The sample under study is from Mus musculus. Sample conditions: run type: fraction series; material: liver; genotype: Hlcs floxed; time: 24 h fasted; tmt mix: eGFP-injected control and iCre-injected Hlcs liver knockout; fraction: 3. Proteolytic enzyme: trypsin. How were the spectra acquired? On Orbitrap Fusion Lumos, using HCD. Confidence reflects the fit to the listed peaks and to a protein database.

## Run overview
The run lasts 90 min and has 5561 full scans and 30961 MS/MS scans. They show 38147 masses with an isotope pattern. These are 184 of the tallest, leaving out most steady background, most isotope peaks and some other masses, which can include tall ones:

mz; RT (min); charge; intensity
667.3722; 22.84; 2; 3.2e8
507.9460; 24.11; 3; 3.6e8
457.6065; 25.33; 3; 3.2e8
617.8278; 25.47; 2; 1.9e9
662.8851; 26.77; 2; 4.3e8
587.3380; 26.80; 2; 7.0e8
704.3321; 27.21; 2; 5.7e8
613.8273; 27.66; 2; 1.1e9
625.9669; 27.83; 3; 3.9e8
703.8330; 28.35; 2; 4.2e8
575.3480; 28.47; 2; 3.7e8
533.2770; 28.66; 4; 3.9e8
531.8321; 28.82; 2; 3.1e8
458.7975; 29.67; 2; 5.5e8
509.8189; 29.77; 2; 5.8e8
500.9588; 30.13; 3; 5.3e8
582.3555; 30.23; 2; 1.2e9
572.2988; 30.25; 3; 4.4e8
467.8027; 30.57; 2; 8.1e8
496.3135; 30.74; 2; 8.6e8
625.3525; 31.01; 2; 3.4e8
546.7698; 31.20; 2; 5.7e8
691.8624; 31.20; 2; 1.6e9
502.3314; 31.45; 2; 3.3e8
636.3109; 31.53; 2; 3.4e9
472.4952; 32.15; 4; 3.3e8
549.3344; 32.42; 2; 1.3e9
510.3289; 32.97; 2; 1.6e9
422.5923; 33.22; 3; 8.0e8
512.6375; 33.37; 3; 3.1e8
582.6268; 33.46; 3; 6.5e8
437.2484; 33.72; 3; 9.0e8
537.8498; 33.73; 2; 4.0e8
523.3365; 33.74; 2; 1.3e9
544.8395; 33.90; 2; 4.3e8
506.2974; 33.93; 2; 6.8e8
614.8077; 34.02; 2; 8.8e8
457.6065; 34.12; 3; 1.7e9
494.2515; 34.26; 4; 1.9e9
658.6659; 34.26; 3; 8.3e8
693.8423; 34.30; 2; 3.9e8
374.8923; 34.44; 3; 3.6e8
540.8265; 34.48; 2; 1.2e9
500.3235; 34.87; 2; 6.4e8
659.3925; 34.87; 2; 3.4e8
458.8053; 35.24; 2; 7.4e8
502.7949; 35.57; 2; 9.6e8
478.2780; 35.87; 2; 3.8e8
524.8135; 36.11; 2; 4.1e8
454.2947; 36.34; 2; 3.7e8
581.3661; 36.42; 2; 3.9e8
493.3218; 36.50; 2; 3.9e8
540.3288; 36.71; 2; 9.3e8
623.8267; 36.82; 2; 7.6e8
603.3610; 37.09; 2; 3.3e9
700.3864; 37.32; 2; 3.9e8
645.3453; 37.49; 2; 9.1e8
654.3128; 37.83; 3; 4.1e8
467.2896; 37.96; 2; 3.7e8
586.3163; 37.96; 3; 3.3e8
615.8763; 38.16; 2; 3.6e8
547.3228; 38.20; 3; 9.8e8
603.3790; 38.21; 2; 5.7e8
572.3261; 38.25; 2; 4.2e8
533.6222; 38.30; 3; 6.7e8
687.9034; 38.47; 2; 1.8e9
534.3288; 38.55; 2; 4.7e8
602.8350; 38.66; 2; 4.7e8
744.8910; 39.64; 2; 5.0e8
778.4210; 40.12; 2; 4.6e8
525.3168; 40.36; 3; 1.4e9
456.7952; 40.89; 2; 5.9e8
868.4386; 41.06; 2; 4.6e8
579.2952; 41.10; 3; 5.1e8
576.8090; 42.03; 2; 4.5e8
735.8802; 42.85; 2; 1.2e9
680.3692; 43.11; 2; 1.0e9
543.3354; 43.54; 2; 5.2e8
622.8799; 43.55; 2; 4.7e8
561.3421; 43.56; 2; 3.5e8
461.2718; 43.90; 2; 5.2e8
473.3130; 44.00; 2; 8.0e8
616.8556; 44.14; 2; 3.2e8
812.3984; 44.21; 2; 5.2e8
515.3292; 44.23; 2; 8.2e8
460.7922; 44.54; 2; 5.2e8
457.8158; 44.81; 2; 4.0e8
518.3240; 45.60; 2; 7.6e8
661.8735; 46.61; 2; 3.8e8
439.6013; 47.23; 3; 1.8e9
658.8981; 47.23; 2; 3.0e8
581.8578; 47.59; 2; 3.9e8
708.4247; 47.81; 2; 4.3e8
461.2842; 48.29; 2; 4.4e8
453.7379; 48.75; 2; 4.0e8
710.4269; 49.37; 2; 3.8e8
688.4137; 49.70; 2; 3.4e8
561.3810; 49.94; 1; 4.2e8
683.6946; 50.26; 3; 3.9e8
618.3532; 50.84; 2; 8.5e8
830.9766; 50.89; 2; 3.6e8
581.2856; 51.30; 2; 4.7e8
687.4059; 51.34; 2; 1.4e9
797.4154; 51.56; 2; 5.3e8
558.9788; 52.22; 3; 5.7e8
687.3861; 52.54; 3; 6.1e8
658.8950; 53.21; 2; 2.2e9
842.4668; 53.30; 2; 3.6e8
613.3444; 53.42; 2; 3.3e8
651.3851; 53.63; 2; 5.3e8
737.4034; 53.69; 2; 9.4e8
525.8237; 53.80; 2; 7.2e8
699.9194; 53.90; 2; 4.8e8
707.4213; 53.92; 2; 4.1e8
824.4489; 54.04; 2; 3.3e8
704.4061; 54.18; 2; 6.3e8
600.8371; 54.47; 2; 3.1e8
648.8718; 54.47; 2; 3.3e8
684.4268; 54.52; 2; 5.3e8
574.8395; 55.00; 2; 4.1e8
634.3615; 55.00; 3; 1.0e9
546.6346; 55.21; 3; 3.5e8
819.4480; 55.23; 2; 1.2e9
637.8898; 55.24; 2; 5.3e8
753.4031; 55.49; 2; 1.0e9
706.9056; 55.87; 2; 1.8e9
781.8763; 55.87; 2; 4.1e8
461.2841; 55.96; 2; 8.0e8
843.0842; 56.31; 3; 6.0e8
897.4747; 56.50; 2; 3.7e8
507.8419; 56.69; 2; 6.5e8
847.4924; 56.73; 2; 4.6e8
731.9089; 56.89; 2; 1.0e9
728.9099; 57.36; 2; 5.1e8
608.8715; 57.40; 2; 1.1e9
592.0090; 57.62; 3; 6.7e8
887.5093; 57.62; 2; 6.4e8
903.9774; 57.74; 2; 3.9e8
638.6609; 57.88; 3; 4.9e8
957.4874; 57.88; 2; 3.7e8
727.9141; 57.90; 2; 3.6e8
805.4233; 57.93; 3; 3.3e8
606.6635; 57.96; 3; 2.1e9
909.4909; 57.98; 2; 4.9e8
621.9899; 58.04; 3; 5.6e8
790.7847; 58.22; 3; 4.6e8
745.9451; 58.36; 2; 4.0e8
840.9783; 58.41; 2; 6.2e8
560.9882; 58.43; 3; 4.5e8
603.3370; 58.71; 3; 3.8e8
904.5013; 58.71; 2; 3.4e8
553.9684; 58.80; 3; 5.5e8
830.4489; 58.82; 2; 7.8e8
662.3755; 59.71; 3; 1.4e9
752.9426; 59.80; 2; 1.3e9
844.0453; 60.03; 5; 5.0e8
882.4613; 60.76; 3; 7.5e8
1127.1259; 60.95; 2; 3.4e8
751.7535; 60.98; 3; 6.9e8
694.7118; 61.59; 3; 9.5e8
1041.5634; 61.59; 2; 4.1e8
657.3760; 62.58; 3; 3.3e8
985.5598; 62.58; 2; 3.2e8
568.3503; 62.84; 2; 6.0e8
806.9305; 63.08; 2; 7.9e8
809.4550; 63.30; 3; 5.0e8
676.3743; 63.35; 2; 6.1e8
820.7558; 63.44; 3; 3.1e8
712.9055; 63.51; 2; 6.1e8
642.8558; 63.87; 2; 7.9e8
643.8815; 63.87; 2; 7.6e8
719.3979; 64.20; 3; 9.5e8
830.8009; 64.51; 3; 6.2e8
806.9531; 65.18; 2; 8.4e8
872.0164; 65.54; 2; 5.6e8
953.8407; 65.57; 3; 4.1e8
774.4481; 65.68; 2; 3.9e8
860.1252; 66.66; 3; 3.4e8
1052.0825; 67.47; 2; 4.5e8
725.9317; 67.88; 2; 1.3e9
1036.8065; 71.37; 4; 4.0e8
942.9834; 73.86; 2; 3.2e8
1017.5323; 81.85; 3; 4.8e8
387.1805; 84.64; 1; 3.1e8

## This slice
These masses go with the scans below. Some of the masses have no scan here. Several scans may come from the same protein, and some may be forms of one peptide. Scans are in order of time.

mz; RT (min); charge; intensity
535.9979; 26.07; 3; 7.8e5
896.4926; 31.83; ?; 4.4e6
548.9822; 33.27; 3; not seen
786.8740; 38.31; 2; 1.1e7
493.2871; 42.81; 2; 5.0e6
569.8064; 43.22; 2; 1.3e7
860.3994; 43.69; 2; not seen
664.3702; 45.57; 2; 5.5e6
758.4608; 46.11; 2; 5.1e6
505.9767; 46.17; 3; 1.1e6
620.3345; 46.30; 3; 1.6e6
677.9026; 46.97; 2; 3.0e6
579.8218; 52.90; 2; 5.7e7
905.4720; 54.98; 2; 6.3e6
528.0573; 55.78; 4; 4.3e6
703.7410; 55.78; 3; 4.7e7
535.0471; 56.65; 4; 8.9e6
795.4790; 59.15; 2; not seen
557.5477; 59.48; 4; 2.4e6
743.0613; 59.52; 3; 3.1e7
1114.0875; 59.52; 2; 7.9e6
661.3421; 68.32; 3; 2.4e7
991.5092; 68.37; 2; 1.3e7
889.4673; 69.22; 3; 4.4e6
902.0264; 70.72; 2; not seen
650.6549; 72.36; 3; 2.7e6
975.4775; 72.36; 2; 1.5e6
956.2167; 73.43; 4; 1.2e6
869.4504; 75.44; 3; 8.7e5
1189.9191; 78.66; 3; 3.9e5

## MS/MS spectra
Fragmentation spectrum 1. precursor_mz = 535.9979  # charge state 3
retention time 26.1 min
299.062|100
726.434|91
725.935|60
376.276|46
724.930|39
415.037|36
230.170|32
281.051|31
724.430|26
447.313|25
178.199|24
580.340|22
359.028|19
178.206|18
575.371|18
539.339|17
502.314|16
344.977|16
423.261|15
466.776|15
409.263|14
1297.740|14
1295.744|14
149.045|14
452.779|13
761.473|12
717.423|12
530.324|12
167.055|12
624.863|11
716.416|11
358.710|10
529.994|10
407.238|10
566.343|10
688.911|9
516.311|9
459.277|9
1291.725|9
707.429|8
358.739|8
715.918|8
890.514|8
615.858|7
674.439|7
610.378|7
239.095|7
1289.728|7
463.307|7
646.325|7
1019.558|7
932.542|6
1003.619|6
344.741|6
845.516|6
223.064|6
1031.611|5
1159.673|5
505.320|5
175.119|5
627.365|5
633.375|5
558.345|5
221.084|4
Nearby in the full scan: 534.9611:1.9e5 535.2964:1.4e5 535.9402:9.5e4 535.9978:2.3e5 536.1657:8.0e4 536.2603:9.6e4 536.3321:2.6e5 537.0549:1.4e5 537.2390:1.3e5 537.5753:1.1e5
Peak annotations: y1 +K[TMT6plex] = 376.276, y2 +A = 447.313, y3 +Q = 575.371, y4 +V = 674.439, y5 +S = 761.473, y6 +E = 890.514, y7 +E = 1019.558, b2^2 +[TMT6plex]-K[TMT6plex]E = 358.739, b3 +E = 845.516, b3^2 = 423.261, b4 +S = 932.542, b4^2 = 466.776, b5 +V = 1031.611, b5^2 = 516.311, b6 +Q = 1159.673, b6^2 = 580.340, b7^2 +A = 615.858, y3-NH3 = 558.345, a5 = 1003.619, precursor-H2O^3 = 529.994, precursor-NH3^3 = 530.324, cleaved tag = 230.170
Top candidate: [TMT6plex]-K[TMT6plex]EESVQAK[TMT6plex]
Confidence in the match: almost certain, 99%

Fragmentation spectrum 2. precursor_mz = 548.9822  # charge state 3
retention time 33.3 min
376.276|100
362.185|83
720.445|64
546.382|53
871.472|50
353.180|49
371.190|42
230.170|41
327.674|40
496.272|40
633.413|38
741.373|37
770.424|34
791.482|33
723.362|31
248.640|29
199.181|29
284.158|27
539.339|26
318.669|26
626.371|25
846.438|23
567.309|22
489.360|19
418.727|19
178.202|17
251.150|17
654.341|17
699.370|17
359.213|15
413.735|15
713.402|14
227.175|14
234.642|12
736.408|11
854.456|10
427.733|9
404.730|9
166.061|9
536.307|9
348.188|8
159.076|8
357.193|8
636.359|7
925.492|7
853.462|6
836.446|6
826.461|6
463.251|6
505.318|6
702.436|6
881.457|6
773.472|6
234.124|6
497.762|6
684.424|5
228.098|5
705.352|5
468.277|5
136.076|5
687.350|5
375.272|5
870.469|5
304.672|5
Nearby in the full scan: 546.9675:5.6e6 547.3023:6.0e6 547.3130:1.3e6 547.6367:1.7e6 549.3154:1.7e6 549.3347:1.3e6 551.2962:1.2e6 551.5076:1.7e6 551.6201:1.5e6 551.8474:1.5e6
Peak annotations: y1 +K[TMT6plex] = 376.276, y2 +L = 489.360, y3 +G = 546.382, y4 +S = 633.413, y5 +S = 720.445, y6 +A = 791.482, b1 +[TMT6plex]-E = 359.213, b2 +H = 496.272, b2^2 = 248.640, b3 +A = 567.309, b3^2 = 284.158, b4 +S = 654.341, b4^2 = 327.674, b5 +S = 741.373, b5^2 = 371.190, b6 +L = 854.456, b6^2 = 427.733, b7 +A = 925.492, b7^2 = 463.251, y5-H2O = 702.436, y6-H2O = 773.472, b4-H2O^2 = 318.669, b5-H2O = 723.362, b5-H2O^2 = 362.185, b6-H2O = 836.446, b6-H2O^2 = 418.727, b8-H2O^2 = 497.762, a2 = 468.277, a6 = 826.461, internal AS = 159.076, cleaved tag = 230.170
Top candidate: [TMT6plex]-EHASSLASSGLK[TMT6plex]
Confidence in the match: almost certain, 99%

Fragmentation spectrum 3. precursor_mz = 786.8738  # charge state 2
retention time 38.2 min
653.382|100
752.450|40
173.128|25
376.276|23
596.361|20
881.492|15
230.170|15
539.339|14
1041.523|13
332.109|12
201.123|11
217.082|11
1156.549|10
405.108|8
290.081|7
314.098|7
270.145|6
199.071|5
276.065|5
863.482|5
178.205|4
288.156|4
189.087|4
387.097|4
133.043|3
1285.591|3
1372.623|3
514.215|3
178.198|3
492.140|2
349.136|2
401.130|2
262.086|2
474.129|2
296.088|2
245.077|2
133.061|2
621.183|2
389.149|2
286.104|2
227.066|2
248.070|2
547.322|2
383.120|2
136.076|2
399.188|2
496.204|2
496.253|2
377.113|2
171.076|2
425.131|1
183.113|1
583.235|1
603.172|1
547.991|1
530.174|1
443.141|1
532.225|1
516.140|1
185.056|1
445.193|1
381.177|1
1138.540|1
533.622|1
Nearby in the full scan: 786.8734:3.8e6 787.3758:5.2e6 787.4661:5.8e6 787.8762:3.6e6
Peak annotations: y1 +K[TMT6plex] = 376.276, y2 +Y = 539.339, y3 +G = 596.361, y4 +G = 653.382, y5 +V = 752.450, y6 +E = 881.492, y7 +C[Carbamidomethyl] = 1041.523, y8 +D = 1156.549, y9 +E = 1285.591, y10 +S = 1372.623, b2 +SL = 201.123, b3 +S = 288.156, b5 +ED = 532.225, y6-H2O = 863.482, y8-H2O = 1138.540, b2-H2O = 183.113, b3-H2O = 270.145, b4-H2O = 399.188, b5-H2O = 514.215, a2 = 173.128, internal SE-CO = 189.087, internal SE-H2O = 199.071, internal SE = 217.082, internal ED-H2O = 227.066, internal ED = 245.077, internal DC[Carbamidomethyl]-CO = 248.070, internal C[Carbamidomethyl]E-CO = 262.086, internal DC[Carbamidomethyl] = 276.065, internal C[Carbamidomethyl]E = 290.081, internal SED-H2O = 314.098, internal SED = 332.109, internal EDC[Carbamidomethyl]-H2O = 387.097, internal C[Carbamidomethyl]EV = 389.149, internal EDC[Carbamidomethyl] = 405.108, internal LSED = 445.193, internal SEDC[Carbamidomethyl] = 492.140, imm. C(cam) = 133.043, imm. Y = 136.076, cleaved tag = 230.170
Top candidate: SLSEDC[Carbamidomethyl]EVGGYK[TMT6plex]
Confidence in the match: almost certain, 99%

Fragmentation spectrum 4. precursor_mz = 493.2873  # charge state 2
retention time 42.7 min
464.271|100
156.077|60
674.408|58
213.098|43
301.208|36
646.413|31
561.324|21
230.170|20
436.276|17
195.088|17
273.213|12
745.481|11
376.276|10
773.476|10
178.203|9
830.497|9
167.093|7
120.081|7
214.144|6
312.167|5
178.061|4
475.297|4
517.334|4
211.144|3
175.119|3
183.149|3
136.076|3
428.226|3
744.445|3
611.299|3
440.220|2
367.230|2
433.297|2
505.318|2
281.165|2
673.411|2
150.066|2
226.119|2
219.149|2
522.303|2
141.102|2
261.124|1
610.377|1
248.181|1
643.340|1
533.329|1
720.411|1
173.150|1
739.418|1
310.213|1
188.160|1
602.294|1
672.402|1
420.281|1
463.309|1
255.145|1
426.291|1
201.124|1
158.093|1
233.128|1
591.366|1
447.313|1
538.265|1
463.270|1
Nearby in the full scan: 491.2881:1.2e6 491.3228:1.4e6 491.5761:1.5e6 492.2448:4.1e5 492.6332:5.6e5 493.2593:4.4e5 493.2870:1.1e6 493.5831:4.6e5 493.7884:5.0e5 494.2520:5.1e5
Peak annotations: y1 +H = 156.077, y2 +G = 213.098, y3 +V = 312.167, y5 +PL = 522.303, b1 +[TMT6plex]-A = 301.208, b2 +Y = 464.271, b3 +P = 561.324, b4 +L = 674.408, b5 +V = 773.476, b6 +G = 830.497, y2-H2O = 195.088, a1 = 273.213, a2 = 436.276, a3 = 533.329, a4 = 646.413, a5 = 745.481, internal PL-CO = 183.149, internal PL = 211.144, internal YP-CO = 233.128, internal YP = 261.124, internal PLV = 310.213, imm. Y = 136.076, cleaved tag = 230.170
Top candidate: [TMT6plex]-AYPLVGH
Confidence in the match: almost certain, 98%

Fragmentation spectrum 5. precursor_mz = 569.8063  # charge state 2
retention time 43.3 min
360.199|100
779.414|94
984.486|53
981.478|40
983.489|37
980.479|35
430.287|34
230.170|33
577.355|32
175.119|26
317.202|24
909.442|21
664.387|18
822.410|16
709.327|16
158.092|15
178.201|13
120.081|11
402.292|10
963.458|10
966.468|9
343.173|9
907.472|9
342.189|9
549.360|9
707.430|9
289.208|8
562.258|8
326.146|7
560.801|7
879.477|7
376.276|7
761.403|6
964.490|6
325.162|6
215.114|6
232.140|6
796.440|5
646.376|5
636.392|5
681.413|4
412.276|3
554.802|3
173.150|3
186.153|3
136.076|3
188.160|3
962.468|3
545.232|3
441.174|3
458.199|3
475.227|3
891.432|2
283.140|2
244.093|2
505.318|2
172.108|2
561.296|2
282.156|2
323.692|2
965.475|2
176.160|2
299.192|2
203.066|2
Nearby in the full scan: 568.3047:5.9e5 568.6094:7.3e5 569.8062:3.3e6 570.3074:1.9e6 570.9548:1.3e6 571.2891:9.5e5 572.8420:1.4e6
Peak annotations: y1 +R = 175.119, y2 +G = 232.140, y3 +Q = 360.199, y4 +D = 475.227, y5 +S = 562.258, y6 +F = 709.327, y7 +L = 822.410, b1 +[TMT6plex]-S = 317.202, b2 +L = 430.287, b3 +F = 577.355, b4 +S = 664.387, b5 +D = 779.414, b6 +Q = 907.472, b7 +G = 964.490, y1-NH3 = 158.092, y2-NH3 = 215.114, y3-H2O = 342.189, y3-NH3 = 343.173, y4-NH3 = 458.199, y5-NH3 = 545.232, b2-H2O = 412.276, b4-H2O = 646.376, b5-H2O = 761.403, a1 = 289.208, a2 = 402.292, a3 = 549.360, a4 = 636.392, a6 = 879.477, precursor-H2O^2 = 560.801, precursor-NH3^2 = 561.296, internal SD = 203.066, internal DQ = 244.093, imm. F = 120.081, cleaved tag = 230.170
Top candidate: [TMT6plex]-SLFSDQGR
Confidence in the match: almost certain, 99%

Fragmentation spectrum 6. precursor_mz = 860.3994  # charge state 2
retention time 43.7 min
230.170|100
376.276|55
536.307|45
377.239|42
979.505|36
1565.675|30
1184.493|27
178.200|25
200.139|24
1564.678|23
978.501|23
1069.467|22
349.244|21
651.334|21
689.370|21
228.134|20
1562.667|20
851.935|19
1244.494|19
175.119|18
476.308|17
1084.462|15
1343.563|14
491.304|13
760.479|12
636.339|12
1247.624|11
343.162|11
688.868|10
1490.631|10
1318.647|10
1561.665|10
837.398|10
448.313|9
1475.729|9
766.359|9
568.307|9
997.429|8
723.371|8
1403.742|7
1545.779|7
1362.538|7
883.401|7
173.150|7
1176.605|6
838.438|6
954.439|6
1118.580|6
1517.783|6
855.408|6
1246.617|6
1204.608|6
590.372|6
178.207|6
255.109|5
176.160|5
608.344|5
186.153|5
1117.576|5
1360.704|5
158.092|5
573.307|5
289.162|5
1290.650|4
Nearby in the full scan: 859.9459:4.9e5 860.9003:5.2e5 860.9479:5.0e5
Peak annotations: y1 +K[TMT6plex] = 376.276, y2 +C[Carbamidomethyl] = 536.307, y3 +D = 651.334, y4 +D = 766.359, y5 +A = 837.398, y6 +C[Carbamidomethyl] = 997.429, y7 +S = 1084.462, y8 +C[Carbamidomethyl] = 1244.494, y9 +V = 1343.563, b1 +[TMT6plex]-F = 377.239, b2 +V = 476.308, b3 +C[Carbamidomethyl] = 636.339, b4 +S = 723.371, b5 +C[Carbamidomethyl] = 883.401, b6 +A = 954.439, b7 +D = 1069.467, b8 +D = 1184.493, a1 = 349.244, a2 = 448.313, a3 = 608.344, a5 = 855.408, cleaved tag = 230.170
Top candidate: [TMT6plex]-FVC[Carbamidomethyl]SC[Carbamidomethyl]ADDC[Carbamidomethyl]K[TMT6plex]
Confidence in the match: almost certain, 99%

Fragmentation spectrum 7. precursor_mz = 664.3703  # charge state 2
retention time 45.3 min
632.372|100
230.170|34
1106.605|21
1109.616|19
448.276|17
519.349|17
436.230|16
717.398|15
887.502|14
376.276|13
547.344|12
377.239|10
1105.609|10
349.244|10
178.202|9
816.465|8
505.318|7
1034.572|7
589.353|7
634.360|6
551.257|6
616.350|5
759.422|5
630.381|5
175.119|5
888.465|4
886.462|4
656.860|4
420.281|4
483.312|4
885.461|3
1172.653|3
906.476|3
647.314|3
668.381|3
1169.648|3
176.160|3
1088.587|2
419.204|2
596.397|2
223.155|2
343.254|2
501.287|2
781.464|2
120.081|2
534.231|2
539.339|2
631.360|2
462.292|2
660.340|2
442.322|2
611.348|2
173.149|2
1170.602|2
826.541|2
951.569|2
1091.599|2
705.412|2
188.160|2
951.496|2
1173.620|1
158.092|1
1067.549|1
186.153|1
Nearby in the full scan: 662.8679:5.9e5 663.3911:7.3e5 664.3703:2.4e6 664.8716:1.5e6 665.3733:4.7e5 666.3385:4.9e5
Peak annotations: y1 +K[TMT6plex] = 376.276, y2 +E = 505.318, y3 +E = 634.360, y6 +AVM[Oxidation] = 951.496, b1 +[TMT6plex]-F = 377.239, b2 +A = 448.276, b3 +V = 547.344, y3-H2O = 616.350, y4-CH4SO = 717.398, y5-CH4SO = 816.465, y6-CH4SO = 887.502, b4-CH4SO = 630.381, b5-CH4SO = 759.422, b6-CH4SO = 888.465, a1 = 349.244, a2 = 420.281, a3 = 519.349, precursor-CH4SO^2 = 632.372, imm. F = 120.081, cleaved tag = 230.170
Top candidate: [TMT6plex]-FAVM[Oxidation]EEK[TMT6plex]
Confidence in the match: almost certain, 99%

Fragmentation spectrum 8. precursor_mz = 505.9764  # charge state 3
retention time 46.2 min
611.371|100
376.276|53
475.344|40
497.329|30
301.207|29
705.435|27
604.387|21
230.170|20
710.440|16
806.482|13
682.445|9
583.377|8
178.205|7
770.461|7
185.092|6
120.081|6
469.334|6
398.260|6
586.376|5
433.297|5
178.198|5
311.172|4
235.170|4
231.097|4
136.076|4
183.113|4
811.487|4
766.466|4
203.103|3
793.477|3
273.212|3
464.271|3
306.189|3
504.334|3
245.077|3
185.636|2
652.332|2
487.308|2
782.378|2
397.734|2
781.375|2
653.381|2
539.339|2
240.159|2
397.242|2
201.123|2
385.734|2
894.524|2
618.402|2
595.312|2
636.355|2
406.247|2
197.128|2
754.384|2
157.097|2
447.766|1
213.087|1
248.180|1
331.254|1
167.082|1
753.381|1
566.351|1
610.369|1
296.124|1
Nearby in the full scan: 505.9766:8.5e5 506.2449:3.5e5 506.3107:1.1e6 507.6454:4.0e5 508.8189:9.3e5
Peak annotations: y1 +K[TMT6plex] = 376.276, y2 +V = 475.344, y3 +E = 604.387, y4 +T = 705.435, y5 +T = 806.482, b1 +[TMT6plex]-A = 301.207, b2 +P = 398.260, b3 +V = 497.329, b4 +N = 611.371, b5 +V = 710.440, b6 +T = 811.487, y3-H2O = 586.376, b6-H2O = 793.477, b7-H2O = 894.524, a1 = 273.212, a3 = 469.334, a4 = 583.377, a5 = 682.445, internal VT-H2O = 183.113, internal TT-H2O = 185.092, internal PV = 197.128, internal VT = 201.123, internal TT = 203.103, internal TE-H2O = 213.087, internal TE = 231.097, internal PVN = 311.172, cleaved tag = 230.170
Top candidate: [TMT6plex]-APVNVTTEVK[TMT6plex]
Confidence in the match: almost certain, 99%

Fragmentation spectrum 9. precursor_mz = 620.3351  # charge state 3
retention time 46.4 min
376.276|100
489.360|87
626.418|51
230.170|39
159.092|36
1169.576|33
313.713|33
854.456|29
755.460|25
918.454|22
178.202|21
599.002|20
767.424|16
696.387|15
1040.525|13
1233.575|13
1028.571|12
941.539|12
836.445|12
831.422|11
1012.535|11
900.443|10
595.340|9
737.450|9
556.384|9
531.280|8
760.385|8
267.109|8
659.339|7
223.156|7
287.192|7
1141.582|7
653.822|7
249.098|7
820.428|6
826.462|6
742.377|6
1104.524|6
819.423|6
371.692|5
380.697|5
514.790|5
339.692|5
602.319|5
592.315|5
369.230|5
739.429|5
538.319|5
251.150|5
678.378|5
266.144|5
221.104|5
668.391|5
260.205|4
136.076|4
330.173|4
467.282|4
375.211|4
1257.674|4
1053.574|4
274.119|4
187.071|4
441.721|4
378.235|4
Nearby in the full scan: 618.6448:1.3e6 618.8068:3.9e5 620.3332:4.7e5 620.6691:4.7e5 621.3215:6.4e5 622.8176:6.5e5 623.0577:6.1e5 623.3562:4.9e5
Peak annotations: y1 +K[TMT6plex] = 376.276, y2 +I = 489.360, y3 +H = 626.418, y3^2 = 313.713, y4 +E = 755.460, y4^2 = 378.235, y5 +W = 941.539, y6 +S = 1028.571, y6^2 = 514.790, y9 +GTA = 1257.674, b1 +[TMT6plex]-G = 287.192, b3 +PM[Oxidation] = 531.280, b4 +A = 602.319, b5 +G = 659.339, b6 +T = 760.385, b7 +A = 831.422, b8 +S = 918.454, b10 +WE = 1233.575, y4-H2O = 737.450, y4-H2O^2 = 369.230, y8-NH3^2 = 592.315, b3-CH4SO = 467.282, b4-CH4SO = 538.319, b5-CH4SO = 595.340, b6-CH4SO = 696.387, b7-CH4SO = 767.424, b8-CH4SO = 854.456, b8-H2O = 900.443, b10-CH4SO = 1169.576, precursor-CH4SO^3 = 599.002, internal HI-CO = 223.156, internal EH-H2O = 249.098, internal HI = 251.150, internal EH = 267.109, internal SW = 274.119, imm. W = 159.092, cleaved tag = 230.170
Top candidate: [TMT6plex]-GPM[Oxidation]AGTASWEHIK[TMT6plex]
Confidence in the match: almost certain, 99%

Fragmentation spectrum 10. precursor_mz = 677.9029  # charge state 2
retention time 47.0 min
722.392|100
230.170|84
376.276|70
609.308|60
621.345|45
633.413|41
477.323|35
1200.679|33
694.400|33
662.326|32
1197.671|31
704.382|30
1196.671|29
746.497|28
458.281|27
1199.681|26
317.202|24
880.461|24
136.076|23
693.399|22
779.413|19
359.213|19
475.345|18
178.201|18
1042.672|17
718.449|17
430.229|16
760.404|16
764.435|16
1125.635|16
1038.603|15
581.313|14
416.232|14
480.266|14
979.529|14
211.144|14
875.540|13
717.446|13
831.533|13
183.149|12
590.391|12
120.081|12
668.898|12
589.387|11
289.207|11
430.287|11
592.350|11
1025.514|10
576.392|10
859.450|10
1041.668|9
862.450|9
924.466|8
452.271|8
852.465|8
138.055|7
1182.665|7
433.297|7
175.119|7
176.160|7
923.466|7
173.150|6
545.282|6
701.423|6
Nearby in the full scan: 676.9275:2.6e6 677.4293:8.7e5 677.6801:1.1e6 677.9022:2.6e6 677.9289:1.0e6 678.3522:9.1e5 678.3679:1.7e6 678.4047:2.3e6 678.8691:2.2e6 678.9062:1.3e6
Peak annotations: y1 +K[TMT6plex] = 376.276, y2 +V = 475.345, y3 +T = 576.392, y4 +G = 633.413, y5 +I = 746.497, y6 +E = 875.540, y7 +Y = 1038.603, b1 +[TMT6plex]-S = 317.202, b2 +Y = 480.266, b3 +E = 609.308, b4 +I = 722.392, b5 +G = 779.413, b6 +T = 880.461, b7 +V = 979.529, b4-H2O = 704.382, b6-H2O = 862.450, a1 = 289.207, a2 = 452.271, a3 = 581.313, a4 = 694.400, a6 = 852.465, precursor-H2O^2 = 668.898, imm. Y = 136.076, cleaved tag = 230.170
Top candidate: [TMT6plex]-SYEIGTVK[TMT6plex]
Confidence in the match: almost certain, 99%

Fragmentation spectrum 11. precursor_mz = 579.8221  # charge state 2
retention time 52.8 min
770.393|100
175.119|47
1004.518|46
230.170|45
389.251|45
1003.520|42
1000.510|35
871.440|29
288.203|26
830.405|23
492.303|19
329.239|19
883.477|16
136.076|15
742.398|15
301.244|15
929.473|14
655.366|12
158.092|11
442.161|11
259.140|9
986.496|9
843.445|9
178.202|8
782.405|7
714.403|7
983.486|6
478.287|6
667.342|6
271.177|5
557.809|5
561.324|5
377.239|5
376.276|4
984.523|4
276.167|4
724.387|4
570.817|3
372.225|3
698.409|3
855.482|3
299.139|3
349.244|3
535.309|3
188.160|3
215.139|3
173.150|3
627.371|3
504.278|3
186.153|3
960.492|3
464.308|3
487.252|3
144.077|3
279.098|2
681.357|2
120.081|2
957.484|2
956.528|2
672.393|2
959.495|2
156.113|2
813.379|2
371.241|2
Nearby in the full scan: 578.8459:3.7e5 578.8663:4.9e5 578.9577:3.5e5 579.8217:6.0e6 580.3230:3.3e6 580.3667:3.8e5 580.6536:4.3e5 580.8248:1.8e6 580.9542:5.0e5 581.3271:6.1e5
Peak annotations: y1 +R = 175.119, y2 +T = 276.167, y3 +L = 389.251, y4 +D = 504.278, y5 +Y = 667.342, y6 +Y = 830.405, b1 +[TMT6plex]-V = 329.239, b2 +Y = 492.303, b3 +Y = 655.366, b4 +D = 770.393, b5 +L = 883.477, b6 +T = 984.523, y1-NH3 = 158.092, y2-NH3 = 259.140, y3-H2O = 371.241, y3-NH3 = 372.225, y4-NH3 = 487.252, y6-NH3 = 813.379, a1 = 301.244, a2 = 464.308, a3 = 627.371, a4 = 742.398, a5 = 855.482, a6 = 956.528, precursor-H2O^2 = 570.817, internal LT = 215.139, internal YD = 279.098, internal YYD = 442.161, imm. Y = 136.076, cleaved tag = 230.170
Top candidate: [TMT6plex]-VYYDLTR
Confidence in the match: almost certain, 99%

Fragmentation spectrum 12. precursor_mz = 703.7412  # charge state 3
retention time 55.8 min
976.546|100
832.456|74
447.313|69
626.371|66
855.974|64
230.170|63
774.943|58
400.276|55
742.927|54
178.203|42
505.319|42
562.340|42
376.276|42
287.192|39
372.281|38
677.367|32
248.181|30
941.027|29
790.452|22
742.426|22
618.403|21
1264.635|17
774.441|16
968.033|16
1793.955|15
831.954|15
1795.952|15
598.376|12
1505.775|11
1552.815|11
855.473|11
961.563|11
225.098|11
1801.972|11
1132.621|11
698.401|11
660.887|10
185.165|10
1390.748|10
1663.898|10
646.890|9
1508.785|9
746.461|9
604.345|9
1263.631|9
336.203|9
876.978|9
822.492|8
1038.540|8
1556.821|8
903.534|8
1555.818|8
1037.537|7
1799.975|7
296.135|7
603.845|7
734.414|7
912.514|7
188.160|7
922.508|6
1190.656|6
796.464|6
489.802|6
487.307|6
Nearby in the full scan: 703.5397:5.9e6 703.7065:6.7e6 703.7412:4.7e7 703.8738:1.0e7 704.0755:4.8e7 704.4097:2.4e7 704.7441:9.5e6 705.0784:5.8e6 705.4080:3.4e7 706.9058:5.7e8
Peak annotations: y1 +K[TMT6plex] = 376.276, y2 +A = 447.313, y3 +D = 562.340, y4 +D = 677.367, y5 +I = 790.452, y6 +L = 903.534, y11^2 = 742.426, y13^2 +PE = 855.473, b1 +[TMT6plex]-G = 287.192, b2 +L = 400.276, b4 +PE = 626.371, b6 +PV = 822.492, b7^2 +R = 489.802, b9^2 +NN = 603.845, b12^2 +LID = 774.441, b13^2 +D = 831.954, b7-NH3 = 961.563, a2 = 372.281, a4 = 598.376, cleaved tag = 230.170, b9^2 isotope = 604.345
Top candidate: [TMT6plex]-GLPEPVRNNLIDDAK[TMT6plex]
Confidence in the match: almost certain, 99%

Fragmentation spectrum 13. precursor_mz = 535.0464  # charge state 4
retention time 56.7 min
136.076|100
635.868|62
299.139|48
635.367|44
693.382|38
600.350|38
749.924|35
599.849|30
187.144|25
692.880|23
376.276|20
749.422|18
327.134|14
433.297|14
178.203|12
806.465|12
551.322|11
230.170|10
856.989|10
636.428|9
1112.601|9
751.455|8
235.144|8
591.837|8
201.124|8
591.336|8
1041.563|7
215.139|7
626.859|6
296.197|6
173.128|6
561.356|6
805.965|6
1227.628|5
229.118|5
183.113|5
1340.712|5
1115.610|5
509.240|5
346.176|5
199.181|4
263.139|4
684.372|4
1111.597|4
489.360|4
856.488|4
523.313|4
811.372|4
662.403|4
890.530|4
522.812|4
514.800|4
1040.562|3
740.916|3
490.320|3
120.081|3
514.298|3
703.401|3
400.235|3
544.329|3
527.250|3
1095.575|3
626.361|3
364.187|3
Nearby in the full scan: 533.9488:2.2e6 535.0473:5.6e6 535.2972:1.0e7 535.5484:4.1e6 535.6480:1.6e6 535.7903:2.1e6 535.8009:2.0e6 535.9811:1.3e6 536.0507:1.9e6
Peak annotations: y1 +K[TMT6plex] = 376.276, y2 +I = 489.360, y3 +F = 636.428, y4 +D = 751.455, y6^2 +HR = 522.812, y7^2 +G = 551.322, y8^2 +P = 599.849, y8^3 = 400.235, y9^2 +A = 635.367, y10^2 +D = 692.880, y11^2 +I = 749.422, y12^2 +I = 805.965, y13^2 +T = 856.488, b2 +YY = 327.134, b4 +VT = 527.250, y5-NH3 = 890.530, y6-NH3^2 = 514.298, y8-NH3^2 = 591.336, y9-H2O^2 = 626.361, y9-NH3^2 = 626.859, y10-NH3^2 = 684.372, y11-NH3^2 = 740.916, b4-H2O = 509.240, a2 = 299.139, internal VT-CO = 173.128, internal VT-H2O = 183.113, internal TI-CO = 187.144, internal VT = 201.124, internal TI = 215.139, internal ID = 229.118, internal YV-CO = 235.144, internal YV = 263.139, internal YVT-H2O = 346.176, internal YVT = 364.187, imm. F = 120.081, imm. Y = 136.076, cleaved tag = 230.170, y6-NH3^2 isotope = 514.800, y6^2 isotope = 523.313, y8-NH3^2 isotope = 591.837, y8^2 isotope = 600.350, y9^2 isotope = 635.868, y10^2 isotope = 693.382
Top candidate: YYVTIIDAPGHRDFIK[TMT6plex]
Confidence in the match: almost certain, 99%

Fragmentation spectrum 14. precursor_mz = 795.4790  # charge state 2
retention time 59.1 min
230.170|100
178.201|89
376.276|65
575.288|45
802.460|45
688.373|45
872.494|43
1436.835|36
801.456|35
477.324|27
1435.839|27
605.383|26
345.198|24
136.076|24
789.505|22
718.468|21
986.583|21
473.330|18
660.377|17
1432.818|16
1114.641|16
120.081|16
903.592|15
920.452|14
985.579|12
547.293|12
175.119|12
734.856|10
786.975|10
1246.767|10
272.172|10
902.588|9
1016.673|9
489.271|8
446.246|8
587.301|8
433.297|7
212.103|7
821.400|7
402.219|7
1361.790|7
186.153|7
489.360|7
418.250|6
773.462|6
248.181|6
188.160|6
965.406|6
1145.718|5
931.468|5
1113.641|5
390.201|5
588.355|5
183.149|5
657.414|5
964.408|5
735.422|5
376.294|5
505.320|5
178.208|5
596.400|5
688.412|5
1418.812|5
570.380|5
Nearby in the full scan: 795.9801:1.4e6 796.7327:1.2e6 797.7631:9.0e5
Peak annotations: y1 +K[TMT6plex] = 376.276, y2 +T = 477.324, y3 +Q = 605.383, y4 +L = 718.468, y5 +A = 789.505, y6 +L = 902.588, b1 +[TMT6plex]-D = 345.198, b2 +T = 446.246, b3 +E = 575.288, b4 +L = 688.373, b5 +L = 801.456, b6 +A = 872.494, b7 +L = 985.579, b8 +Q = 1113.641, y3-NH3 = 588.355, a2 = 418.250, a3 = 547.293, a4 = 660.377, a5 = 773.462, precursor-NH3^2 = 786.975, cleaved tag = 230.170
Top candidate: [TMT6plex]-DTELLALQTK[TMT6plex]
Confidence in the match: almost certain, 99%

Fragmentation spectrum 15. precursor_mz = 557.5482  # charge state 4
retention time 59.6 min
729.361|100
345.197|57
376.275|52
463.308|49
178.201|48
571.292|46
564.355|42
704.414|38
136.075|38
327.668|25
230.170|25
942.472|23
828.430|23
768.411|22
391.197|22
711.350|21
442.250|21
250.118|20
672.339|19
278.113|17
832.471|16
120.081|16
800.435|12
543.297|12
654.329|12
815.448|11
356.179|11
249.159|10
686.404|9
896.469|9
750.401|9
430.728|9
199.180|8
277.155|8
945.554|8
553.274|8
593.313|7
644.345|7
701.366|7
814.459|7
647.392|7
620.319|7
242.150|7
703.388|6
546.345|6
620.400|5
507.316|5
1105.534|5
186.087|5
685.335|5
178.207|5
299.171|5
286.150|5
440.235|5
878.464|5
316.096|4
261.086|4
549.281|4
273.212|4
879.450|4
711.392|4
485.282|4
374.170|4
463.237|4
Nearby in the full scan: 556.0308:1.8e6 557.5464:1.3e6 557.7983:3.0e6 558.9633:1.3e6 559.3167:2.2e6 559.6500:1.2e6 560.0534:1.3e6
Peak annotations: y1 +K[TMT6plex] = 376.275, y2 +S = 463.308, y3 +T = 564.355, y4 +M[Oxidation] = 711.392, y5 +G = 768.411, y6 +Q = 896.469, b1 +[TMT6plex]-D = 345.197, b2 +P = 442.250, b3 +E = 571.292, b4 +T = 672.339, b5 +G = 729.361, b6 +V = 828.430, b7 +N = 942.472, b8 +Y = 1105.534, y3-H2O = 546.345, y4-CH4SO = 647.392, y5-CH4SO = 704.414, y5-H2O = 750.401, y6-CH4SO = 832.471, y6-H2O = 878.464, y6-NH3 = 879.450, y7-CH4SO = 945.554, b4-H2O = 654.329, b5-H2O = 711.350, a3 = 543.297, a4 = 644.345, a5 = 701.366, a6 = 800.435, internal QG = 186.087, internal IQ = 242.150, internal YL-CO = 249.159, internal NY-CO = 250.118, internal YL = 277.155, internal NY = 278.113, internal IQG = 299.171, internal NYL = 391.197, imm. Y = 136.075, cleaved tag = 230.170
Top candidate: [TMT6plex]-DPETGVNYLIQGM[Oxidation]TSK[TMT6plex]
Confidence in the match: almost certain, 99%

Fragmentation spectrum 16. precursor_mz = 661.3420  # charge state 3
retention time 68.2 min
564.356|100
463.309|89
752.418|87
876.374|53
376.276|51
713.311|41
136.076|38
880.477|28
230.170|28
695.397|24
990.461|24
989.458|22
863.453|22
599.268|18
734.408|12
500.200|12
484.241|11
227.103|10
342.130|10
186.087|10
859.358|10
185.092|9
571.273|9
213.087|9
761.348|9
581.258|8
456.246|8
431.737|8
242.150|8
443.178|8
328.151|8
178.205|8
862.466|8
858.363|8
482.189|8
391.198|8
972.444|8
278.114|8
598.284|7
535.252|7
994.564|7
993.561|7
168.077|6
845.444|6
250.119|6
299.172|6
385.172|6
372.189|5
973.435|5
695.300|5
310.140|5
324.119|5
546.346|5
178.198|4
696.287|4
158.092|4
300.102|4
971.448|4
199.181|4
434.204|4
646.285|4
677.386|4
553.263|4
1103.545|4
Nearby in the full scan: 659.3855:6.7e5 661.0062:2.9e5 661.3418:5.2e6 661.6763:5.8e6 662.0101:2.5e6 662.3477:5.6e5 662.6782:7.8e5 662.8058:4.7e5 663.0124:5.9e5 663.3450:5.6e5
Against scan 15, the neutral mass is about 245.16 Da lighter. The peaks in common include that scan's y1, y2 and y3.
Peak annotations: y1 +K[TMT6plex] = 376.276, y2 +S = 463.309, y3 +T = 564.356, y4 +M = 695.397, y5 +G = 752.418, y6 +Q = 880.477, y7 +I = 993.561, b2 +DP = 213.087, b3 +E = 342.130, b4 +T = 443.178, b5 +G = 500.200, b6 +V = 599.268, b7 +N = 713.311, b8 +Y = 876.374, b9 +L = 989.458, y3-H2O = 546.346, y4-H2O = 677.386, y5-H2O = 734.408, y6-H2O = 862.466, y6-NH3 = 863.453, y6-H2O^2 = 431.737, b3-H2O = 324.119, b5-H2O = 482.189, b6-H2O = 581.258, b7-H2O = 695.300, b7-NH3 = 696.287, b8-H2O = 858.363, b9-H2O = 971.448, a2 = 185.092, a6 = 571.273, internal QG-CO = 158.092, internal QG = 186.087, internal PE = 227.103, internal IQ = 242.150, internal NY-CO = 250.119, internal NY = 278.114, internal IQG = 299.172, internal PET-H2O = 310.140, internal PET = 328.151, internal TGVN = 372.189, internal PETG = 385.172, internal NYL = 391.198, internal GVNY = 434.204, internal PETGV = 484.241, internal PETGVN = 598.284, imm. Y = 136.076, cleaved tag = 230.170, b9 isotope = 990.461, y7 isotope = 994.564
Top candidate: DPETGVNYLIQGMTSK[TMT6plex]
Confidence in the match: almost certain, 99%

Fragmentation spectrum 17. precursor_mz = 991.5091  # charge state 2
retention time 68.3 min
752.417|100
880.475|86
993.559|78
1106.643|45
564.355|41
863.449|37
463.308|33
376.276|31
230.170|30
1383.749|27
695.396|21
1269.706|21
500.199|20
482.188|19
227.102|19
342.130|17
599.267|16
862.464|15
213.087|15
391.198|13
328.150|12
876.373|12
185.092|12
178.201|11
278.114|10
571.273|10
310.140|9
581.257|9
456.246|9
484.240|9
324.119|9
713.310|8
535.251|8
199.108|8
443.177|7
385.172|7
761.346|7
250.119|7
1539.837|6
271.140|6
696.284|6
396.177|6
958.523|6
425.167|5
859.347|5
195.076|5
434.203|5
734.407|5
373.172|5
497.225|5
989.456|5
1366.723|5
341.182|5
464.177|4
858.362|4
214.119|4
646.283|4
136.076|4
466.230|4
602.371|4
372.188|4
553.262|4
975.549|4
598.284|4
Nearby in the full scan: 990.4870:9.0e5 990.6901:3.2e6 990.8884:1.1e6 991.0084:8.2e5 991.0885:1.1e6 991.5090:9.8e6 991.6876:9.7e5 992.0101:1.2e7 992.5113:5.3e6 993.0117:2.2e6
Same neutral mass as scan 16, at another charge and at about the same time. Shared peaks include that scan's b9, y1, y2, y3, y4, y5, y6 and y7.
Peak annotations: y1 +K[TMT6plex] = 376.276, y2 +S = 463.308, y3 +T = 564.355, y4 +M = 695.396, y5 +G = 752.417, y6 +Q = 880.475, y7 +I = 993.559, y8 +L = 1106.643, y9 +Y = 1269.706, y10 +N = 1383.749, y12 +GV = 1539.837, b2 +DP = 213.087, b3 +E = 342.130, b4 +T = 443.177, b5 +G = 500.199, b6 +V = 599.267, b7 +N = 713.310, b8 +Y = 876.373, b9 +L = 989.456, y5-H2O = 734.407, y6-H2O = 862.464, y6-NH3 = 863.449, y7-H2O = 975.549, y10-NH3 = 1366.723, b2-H2O = 195.076, b3-H2O = 324.119, b4-H2O = 425.167, b5-H2O = 482.188, b6-H2O = 581.257, b7-NH3 = 696.284, b8-H2O = 858.362, b8-NH3 = 859.347, a2 = 185.092, a6 = 571.273, internal PE-CO = 199.108, internal VN = 214.119, internal PE = 227.102, internal NY-CO = 250.119, internal GVN = 271.140, internal NY = 278.114, internal PET-H2O = 310.140, internal PET = 328.150, internal TGVN = 372.188, internal PETG = 385.172, internal NYL = 391.198, internal GVNY = 434.203, internal PETGV = 484.240, internal PETGVN = 598.284, imm. Y = 136.076, cleaved tag = 230.170
Top candidate: DPETGVNYLIQGMTSK[TMT6plex]
Confidence in the match: almost certain, 99%

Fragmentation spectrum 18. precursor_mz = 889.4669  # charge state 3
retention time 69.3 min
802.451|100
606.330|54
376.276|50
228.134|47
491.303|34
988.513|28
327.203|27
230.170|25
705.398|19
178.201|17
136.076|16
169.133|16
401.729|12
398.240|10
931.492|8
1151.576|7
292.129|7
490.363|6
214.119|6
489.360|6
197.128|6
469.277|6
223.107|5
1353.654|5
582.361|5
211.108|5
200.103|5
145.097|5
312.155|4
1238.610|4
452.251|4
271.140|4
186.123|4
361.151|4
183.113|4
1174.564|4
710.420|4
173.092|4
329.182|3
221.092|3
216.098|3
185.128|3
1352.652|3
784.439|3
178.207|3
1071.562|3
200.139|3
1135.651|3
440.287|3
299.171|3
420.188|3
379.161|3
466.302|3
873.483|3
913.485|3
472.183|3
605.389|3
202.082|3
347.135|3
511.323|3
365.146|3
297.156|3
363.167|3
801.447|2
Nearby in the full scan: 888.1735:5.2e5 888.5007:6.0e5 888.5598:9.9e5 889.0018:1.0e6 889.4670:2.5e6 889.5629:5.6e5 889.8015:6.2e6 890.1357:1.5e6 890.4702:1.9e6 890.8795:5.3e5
Peak annotations: y1 +K[TMT6plex] = 376.276, y2 +D = 491.303, y3 +D = 606.330, y4 +V = 705.398, y5 +P = 802.451, y5^2 = 401.729, y6 +E = 931.492, y7 +G = 988.513, y8 +Y = 1151.576, y9 +S = 1238.610, y10 +N = 1352.652, b2 +IN = 228.134, b3 +V = 327.203, b4 +L = 440.287, b5 +A = 511.323, b6 +A = 582.361, b7 +Q = 710.420, b8 +Y = 873.483, y5-H2O = 784.439, y6-H2O = 913.485, b2-NH3 = 211.108, a2 = 200.139, internal PV-CO = 169.133, internal LA = 185.128, internal NV-CO = 186.123, internal PV = 197.128, internal AQ = 200.103, internal NS = 202.082, internal NV = 214.119, internal QS = 216.098, internal YG = 221.092, internal AAQ = 271.140, internal QY = 292.129, internal PVD = 312.155, internal QSL = 329.182, internal NSY-H2O = 347.135, internal YQS-H2O = 361.151, internal AQY = 363.167, internal NSY = 365.146, internal YQS = 379.161, internal NVLA = 398.240, internal QYQ = 420.188, imm. Y = 136.076, cleaved tag = 230.170, y10 isotope = 1353.654
Top candidate: INVLAAQYQSLLNSYGEPVDDK[TMT6plex]
Confidence in the match: almost certain, 99%

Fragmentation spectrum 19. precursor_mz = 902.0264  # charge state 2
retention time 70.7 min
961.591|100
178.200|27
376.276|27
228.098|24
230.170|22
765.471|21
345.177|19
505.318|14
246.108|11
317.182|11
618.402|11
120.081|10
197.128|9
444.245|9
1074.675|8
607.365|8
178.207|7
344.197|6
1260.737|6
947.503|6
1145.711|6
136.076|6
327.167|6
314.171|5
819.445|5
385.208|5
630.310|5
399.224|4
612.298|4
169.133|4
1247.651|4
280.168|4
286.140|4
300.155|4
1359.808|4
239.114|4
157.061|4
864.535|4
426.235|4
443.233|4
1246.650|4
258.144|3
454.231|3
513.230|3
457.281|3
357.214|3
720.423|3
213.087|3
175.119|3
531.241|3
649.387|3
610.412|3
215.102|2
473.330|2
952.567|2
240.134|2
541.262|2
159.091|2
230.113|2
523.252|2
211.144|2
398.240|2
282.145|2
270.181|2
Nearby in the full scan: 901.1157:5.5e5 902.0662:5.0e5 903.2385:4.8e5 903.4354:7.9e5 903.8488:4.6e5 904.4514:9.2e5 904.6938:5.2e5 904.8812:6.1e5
Peak annotations: y1 +K[TMT6plex] = 376.276, y2 +E = 505.318, y3 +L = 618.402, y4 +F = 765.471, y5 +V = 864.535, y6 +P = 961.591, y7 +I = 1074.675, y8 +A = 1145.711, y9 +D = 1260.737, y10 +V = 1359.808, b3 +SSA = 246.108, b4 +V = 345.177, b5 +V = 444.245, b2-H2O = 157.061, b3-H2O = 228.098, b4-H2O = 327.167, b5-H2O = 426.235, a4 = 317.182, internal PV-CO = 169.133, internal PV = 197.128, internal IP = 211.144, internal VD = 215.102, internal SAV-H2O = 240.134, internal SAV = 258.144, internal AVV = 270.181, internal VDA = 286.140, internal DAI = 300.155, internal VVD = 314.171, internal PVF = 344.197, internal SAVV = 357.214, internal VVDA = 385.208, internal VDAI = 399.224, internal IPVF = 457.281, imm. F = 120.081, cleaved tag = 230.170
Top candidate: SSAVVVDAIPVFLEK[TMT6plex]
Confidence in the match: almost certain, 99%

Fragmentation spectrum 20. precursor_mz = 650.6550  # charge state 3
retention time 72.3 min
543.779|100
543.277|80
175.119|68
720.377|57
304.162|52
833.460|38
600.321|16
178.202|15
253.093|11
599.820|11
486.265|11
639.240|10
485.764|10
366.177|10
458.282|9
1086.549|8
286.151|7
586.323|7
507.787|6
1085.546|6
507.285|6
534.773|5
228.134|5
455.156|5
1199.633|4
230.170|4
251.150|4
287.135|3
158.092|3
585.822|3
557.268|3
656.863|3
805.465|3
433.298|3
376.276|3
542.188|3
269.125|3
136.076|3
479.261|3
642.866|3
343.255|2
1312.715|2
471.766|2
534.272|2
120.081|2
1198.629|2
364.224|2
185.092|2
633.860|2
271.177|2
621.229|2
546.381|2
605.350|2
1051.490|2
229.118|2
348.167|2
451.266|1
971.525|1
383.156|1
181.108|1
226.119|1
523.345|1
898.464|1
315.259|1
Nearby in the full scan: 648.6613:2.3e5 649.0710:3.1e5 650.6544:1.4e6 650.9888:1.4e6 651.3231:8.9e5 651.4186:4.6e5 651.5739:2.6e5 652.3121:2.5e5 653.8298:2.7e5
Peak annotations: y1 +R = 175.119, y2 +E = 304.162, y3 +C[Trioxidation] = 455.156, y4 +S = 542.188, y5 +P = 639.240, b1 +[TMT6plex]-I = 343.255, b2 +D = 458.282, b3 +F = 605.350, b4 +D = 720.377, b5 +L = 833.460, b6^2 +H = 485.764, b7 +D = 1085.546, b7^2 = 543.277, b8 +L = 1198.629, b8^2 = 599.820, y1-NH3 = 158.092, y2-H2O = 286.151, y2-NH3 = 287.135, y5-H2O = 621.229, b7-H2O^2 = 534.272, a1 = 315.259, a5 = 805.465, internal PS = 185.092, internal DL = 229.118, internal LH = 251.150, internal HD = 253.093, internal DLH = 366.177, internal LHDL = 479.261, imm. F = 120.081, cleaved tag = 230.170, b6^2 isotope = 486.265, b7^2 isotope = 543.779, b7 isotope = 1086.549
Top candidate: [TMT6plex]-IDFDLHDLIPSC[Trioxidation]ER
Confidence in the match: highly likely, 90%

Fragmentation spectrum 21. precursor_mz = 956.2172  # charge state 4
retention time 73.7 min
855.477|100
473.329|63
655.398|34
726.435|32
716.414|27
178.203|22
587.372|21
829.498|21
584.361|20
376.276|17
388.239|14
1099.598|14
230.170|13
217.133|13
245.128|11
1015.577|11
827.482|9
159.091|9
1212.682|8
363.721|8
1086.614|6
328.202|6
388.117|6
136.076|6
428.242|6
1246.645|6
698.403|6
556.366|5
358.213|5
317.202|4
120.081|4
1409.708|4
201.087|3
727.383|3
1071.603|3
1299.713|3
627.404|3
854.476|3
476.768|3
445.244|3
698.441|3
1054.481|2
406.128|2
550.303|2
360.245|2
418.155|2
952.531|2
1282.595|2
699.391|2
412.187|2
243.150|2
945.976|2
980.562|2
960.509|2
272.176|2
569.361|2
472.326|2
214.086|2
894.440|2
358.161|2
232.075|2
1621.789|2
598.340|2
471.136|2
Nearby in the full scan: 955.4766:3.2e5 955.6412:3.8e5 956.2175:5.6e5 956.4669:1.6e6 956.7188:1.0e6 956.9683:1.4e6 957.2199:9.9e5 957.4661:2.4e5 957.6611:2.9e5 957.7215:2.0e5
Peak annotations: y1 +K[TMT6plex] = 376.276, y2 +P = 473.329, y3 +N = 587.372, y4 +E = 716.414, y5 +L = 829.498, y6 +W = 1015.577, y7 +A = 1086.614, y8 +C[Carbamidomethyl] = 1246.645, y9 +Y = 1409.708, b1 +[TMT6plex]-S = 317.202, b2 +A = 388.239, b4 +PV = 584.361, b5 +A = 655.398, b6 +A = 726.435, b7 +E = 855.477, b8 +P = 952.531, b9 +F = 1099.598, b10 +L = 1212.682, b11 +S = 1299.713, y3-H2O = 569.361, y4-H2O = 698.403, y4-NH3 = 699.391, y11-CH4SO = 1621.789, a2 = 360.245, a4 = 556.366, a5 = 627.404, a6 = 698.441, a7 = 827.482, a9 = 1071.603, internal AE = 201.087, internal PF-CO = 217.133, internal C[Carbamidomethyl]A = 232.075, internal PF = 245.128, internal VEE = 358.161, internal PFL = 358.213, internal EEM[Oxidation]-H2O = 388.117, internal EEM[Oxidation] = 406.128, internal C[Carbamidomethyl]AW = 418.155, internal PFLS = 445.244, internal M[Oxidation]YC[Carbamidomethyl] = 471.136, imm. F = 120.081, imm. Y = 136.076, imm. W = 159.091, cleaved tag = 230.170
Top candidate: [TMT6plex]-SAPVAAEPFLSGTSSNYVEEM[Oxidation]YC[Carbamidomethyl]AWLENPK[TMT6plex]
Confidence in the match: almost certain, 99%

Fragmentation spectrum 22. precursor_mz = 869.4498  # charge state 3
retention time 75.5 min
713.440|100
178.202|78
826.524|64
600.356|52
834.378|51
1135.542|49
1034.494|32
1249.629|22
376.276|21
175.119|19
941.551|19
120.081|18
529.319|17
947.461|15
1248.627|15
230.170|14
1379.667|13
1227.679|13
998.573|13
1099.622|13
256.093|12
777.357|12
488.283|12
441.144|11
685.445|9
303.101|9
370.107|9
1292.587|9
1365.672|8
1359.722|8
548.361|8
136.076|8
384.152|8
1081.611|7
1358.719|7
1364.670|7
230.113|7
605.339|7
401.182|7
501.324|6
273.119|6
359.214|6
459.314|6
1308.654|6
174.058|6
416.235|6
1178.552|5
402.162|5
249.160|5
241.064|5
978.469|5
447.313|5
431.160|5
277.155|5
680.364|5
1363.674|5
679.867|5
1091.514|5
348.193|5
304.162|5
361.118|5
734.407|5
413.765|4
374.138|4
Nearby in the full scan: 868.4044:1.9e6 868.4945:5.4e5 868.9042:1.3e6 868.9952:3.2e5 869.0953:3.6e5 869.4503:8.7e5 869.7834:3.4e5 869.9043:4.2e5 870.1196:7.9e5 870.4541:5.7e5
Peak annotations: y1 +R = 175.119, y2 +E = 304.162, y4 +AL = 488.283, y6 +C[Carbamidomethyl]E = 777.357, y7 +G = 834.378, y8 +L = 947.461, y9 +S = 1034.494, y10 +T = 1135.542, y11 +I = 1248.627, y12 +M = 1379.667, b1 +[TMT6plex]-E = 359.214, b2 +G = 416.235, b3 +L = 529.319, b4 +A = 600.356, b5 +L = 713.440, b6 +I = 826.524, b7 +N[Deamidated] = 941.551, b8 +G = 998.573, b9 +T = 1099.622, b10 +Q = 1227.679, b11 +M = 1358.719, b9-H2O = 1081.611, a3 = 501.324, a5 = 685.445, internal TQ = 230.113, internal C[Carbamidomethyl]EA = 361.118, internal N[Deamidated]GTQ = 402.162, cleaved tag = 230.170, y11 isotope = 1249.629, b11 isotope = 1359.722
Top candidate: [TMT6plex]-EGLALIN[Deamidated]GTQMITSLGC[Carbamidomethyl]EALER
Confidence in the match: almost certain, 99%

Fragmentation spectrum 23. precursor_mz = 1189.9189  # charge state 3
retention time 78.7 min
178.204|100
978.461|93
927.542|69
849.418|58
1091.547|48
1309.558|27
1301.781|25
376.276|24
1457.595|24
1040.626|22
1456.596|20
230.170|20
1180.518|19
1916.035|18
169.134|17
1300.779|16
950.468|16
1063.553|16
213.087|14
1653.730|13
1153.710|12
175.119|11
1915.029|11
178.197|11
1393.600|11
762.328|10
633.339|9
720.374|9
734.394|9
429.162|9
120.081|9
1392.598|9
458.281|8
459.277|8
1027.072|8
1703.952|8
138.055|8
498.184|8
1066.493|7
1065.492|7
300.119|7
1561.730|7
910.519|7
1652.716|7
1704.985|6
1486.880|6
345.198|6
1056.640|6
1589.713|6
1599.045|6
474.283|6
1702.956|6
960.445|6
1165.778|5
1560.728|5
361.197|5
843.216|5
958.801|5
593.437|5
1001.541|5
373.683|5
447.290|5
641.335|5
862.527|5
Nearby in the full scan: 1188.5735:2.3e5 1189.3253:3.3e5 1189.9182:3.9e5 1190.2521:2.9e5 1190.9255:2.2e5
Peak annotations: y1 +R = 175.119, y2 +W = 361.197, y3 +L = 474.283, y8 = 927.542, y9 +I = 1040.626, y10 +I = 1153.710, y11 +F = 1300.779, y13 +SV = 1486.880, y15 +SE = 1702.956, y17 +PD = 1915.029, b2 +[TMT6plex]-QT = 459.277, b4 +SS = 633.339, b5 +S = 720.374, b6 +E = 849.418, b7 +E = 978.461, b8 +S = 1065.492, b9 +D = 1180.518, b10 +E = 1309.558, b11 +M[Oxidation] = 1456.596, b13 +PV = 1652.716, y8-NH3 = 910.519, b7-H2O = 960.445, b11-CH4SO = 1392.598, a7 = 950.468, internal PD = 213.087, internal PDS = 300.119, internal PDSE = 429.162, imm. F = 120.081, cleaved tag = 230.170, b8 isotope = 1066.493, y11 isotope = 1301.781, b11-CH4SO isotope = 1393.600, b11 isotope = 1457.595, b13 isotope = 1653.730, y15 isotope = 1703.952, y17 isotope = 1916.035
Top candidate: [TMT6plex]-QTSSSEESDEM[Oxidation]PVPDSESVFIIPGSVLLWR as its M+1 isotope
Confidence in the match: almost certain, 99%

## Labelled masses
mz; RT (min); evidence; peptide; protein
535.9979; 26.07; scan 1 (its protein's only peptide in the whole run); [TMT6plex]-K[TMT6plex]EESVQAK[TMT6plex]; Larp7 (rests on one peptide)
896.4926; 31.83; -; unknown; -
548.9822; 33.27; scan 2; [TMT6plex]-EHASSLASSGLK[TMT6plex]; Erc1
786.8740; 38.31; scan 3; SLSEDC[Carbamidomethyl]EVGGYK[TMT6plex]; Cyp4v2
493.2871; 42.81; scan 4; [TMT6plex]-AYPLVGH; Cyp4v2
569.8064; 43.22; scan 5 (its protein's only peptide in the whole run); [TMT6plex]-SLFSDQGR; Hnmt (rests on one peptide)
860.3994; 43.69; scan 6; [TMT6plex]-FVC[Carbamidomethyl]SC[Carbamidomethyl]ADDC[Carbamidomethyl]K[TMT6plex]; Enpp1
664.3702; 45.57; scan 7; [TMT6plex]-FAVM[Oxidation]EEK[TMT6plex]; Cyp4v2
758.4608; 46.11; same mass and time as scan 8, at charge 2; [TMT6plex]-APVNVTTEVK[TMT6plex]; Eef1a1
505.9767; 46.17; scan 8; [TMT6plex]-APVNVTTEVK[TMT6plex]; Eef1a1
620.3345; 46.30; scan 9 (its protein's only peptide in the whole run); [TMT6plex]-GPM[Oxidation]AGTASWEHIK[TMT6plex]; Dus1l (rests on one peptide)
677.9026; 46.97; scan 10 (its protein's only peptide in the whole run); [TMT6plex]-SYEIGTVK[TMT6plex]; Oxnad1 (rests on one peptide)
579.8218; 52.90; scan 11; [TMT6plex]-VYYDLTR; Ogdh
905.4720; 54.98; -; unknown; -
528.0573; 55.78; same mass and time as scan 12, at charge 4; [TMT6plex]-GLPEPVRNNLIDDAK[TMT6plex]; Nudt7
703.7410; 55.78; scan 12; [TMT6plex]-GLPEPVRNNLIDDAK[TMT6plex]; Nudt7
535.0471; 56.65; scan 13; YYVTIIDAPGHRDFIK[TMT6plex]; Eef1a1
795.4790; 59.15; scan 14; [TMT6plex]-DTELLALQTK[TMT6plex]; Erc1
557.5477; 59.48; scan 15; [TMT6plex]-DPETGVNYLIQGM[Oxidation]TSK[TMT6plex]; Nudt7
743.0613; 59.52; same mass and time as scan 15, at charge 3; [TMT6plex]-DPETGVNYLIQGM[Oxidation]TSK[TMT6plex]; Nudt7
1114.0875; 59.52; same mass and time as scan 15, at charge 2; [TMT6plex]-DPETGVNYLIQGM[Oxidation]TSK[TMT6plex]; Nudt7
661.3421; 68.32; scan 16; DPETGVNYLIQGMTSK[TMT6plex]; Nudt7
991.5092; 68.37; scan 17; DPETGVNYLIQGMTSK[TMT6plex]; Nudt7
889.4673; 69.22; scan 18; INVLAAQYQSLLNSYGEPVDDK[TMT6plex]; Dnm1l
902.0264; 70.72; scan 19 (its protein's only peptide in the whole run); SSAVVVDAIPVFLEK[TMT6plex]; Trip12 (rests on one peptide)
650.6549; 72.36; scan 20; [TMT6plex]-IDFDLHDLIPSC[Trioxidation]ER; Nudt7
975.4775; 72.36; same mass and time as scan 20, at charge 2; [TMT6plex]-IDFDLHDLIPSC[Trioxidation]ER; Nudt7
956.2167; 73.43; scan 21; [TMT6plex]-SAPVAAEPFLSGTSSNYVEEM[Oxidation]YC[Carbamidomethyl]AWLENPK[TMT6plex]; Ogdh
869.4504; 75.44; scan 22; [TMT6plex]-EGLALIN[Deamidated]GTQMITSLGC[Carbamidomethyl]EALER; Hal
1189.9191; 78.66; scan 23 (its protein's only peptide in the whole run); [TMT6plex]-QTSSSEESDEM[Oxidation]PVPDSESVFIIPGSVLLWR as its M+1 isotope; Osbpl1a (rests on one peptide)

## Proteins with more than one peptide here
- Scans 2 and 14: 2 peptides of ELKS/Rab6-interacting/CAST family member 1 (Erc1, Q99MI1). These scans cover residues 479-488 and 680-691 of its 1120 residues.
- Scans 3, 4 and 7: 3 peptides of Cytochrome P450 4V2 (Cyp4v2, Q9DBW0). These scans cover residues 56-62, 401-412 and 472-478 of its 525 residues.
- Scans 8 and 13: 2 peptides of Elongation factor 1-alpha 1 (Eef1a1, P10126). These scans cover residues 85-100 and 281-290 of its 462 residues.
- Scans 11 and 21: 2 peptides of 2-oxoglutarate dehydrogenase complex component E1 (Ogdh, Q60597). These scans cover residues 41-70 and 908-914 of its 1023 residues.
- Scans 12, 15, 16, 17 and 20: 3 peptides of Peroxisomal coenzyme A diphosphatase NUDT7 (Nudt7, Q99P30). These scans cover residues 6-20, 179-194 and 212-225 of its 236 residues.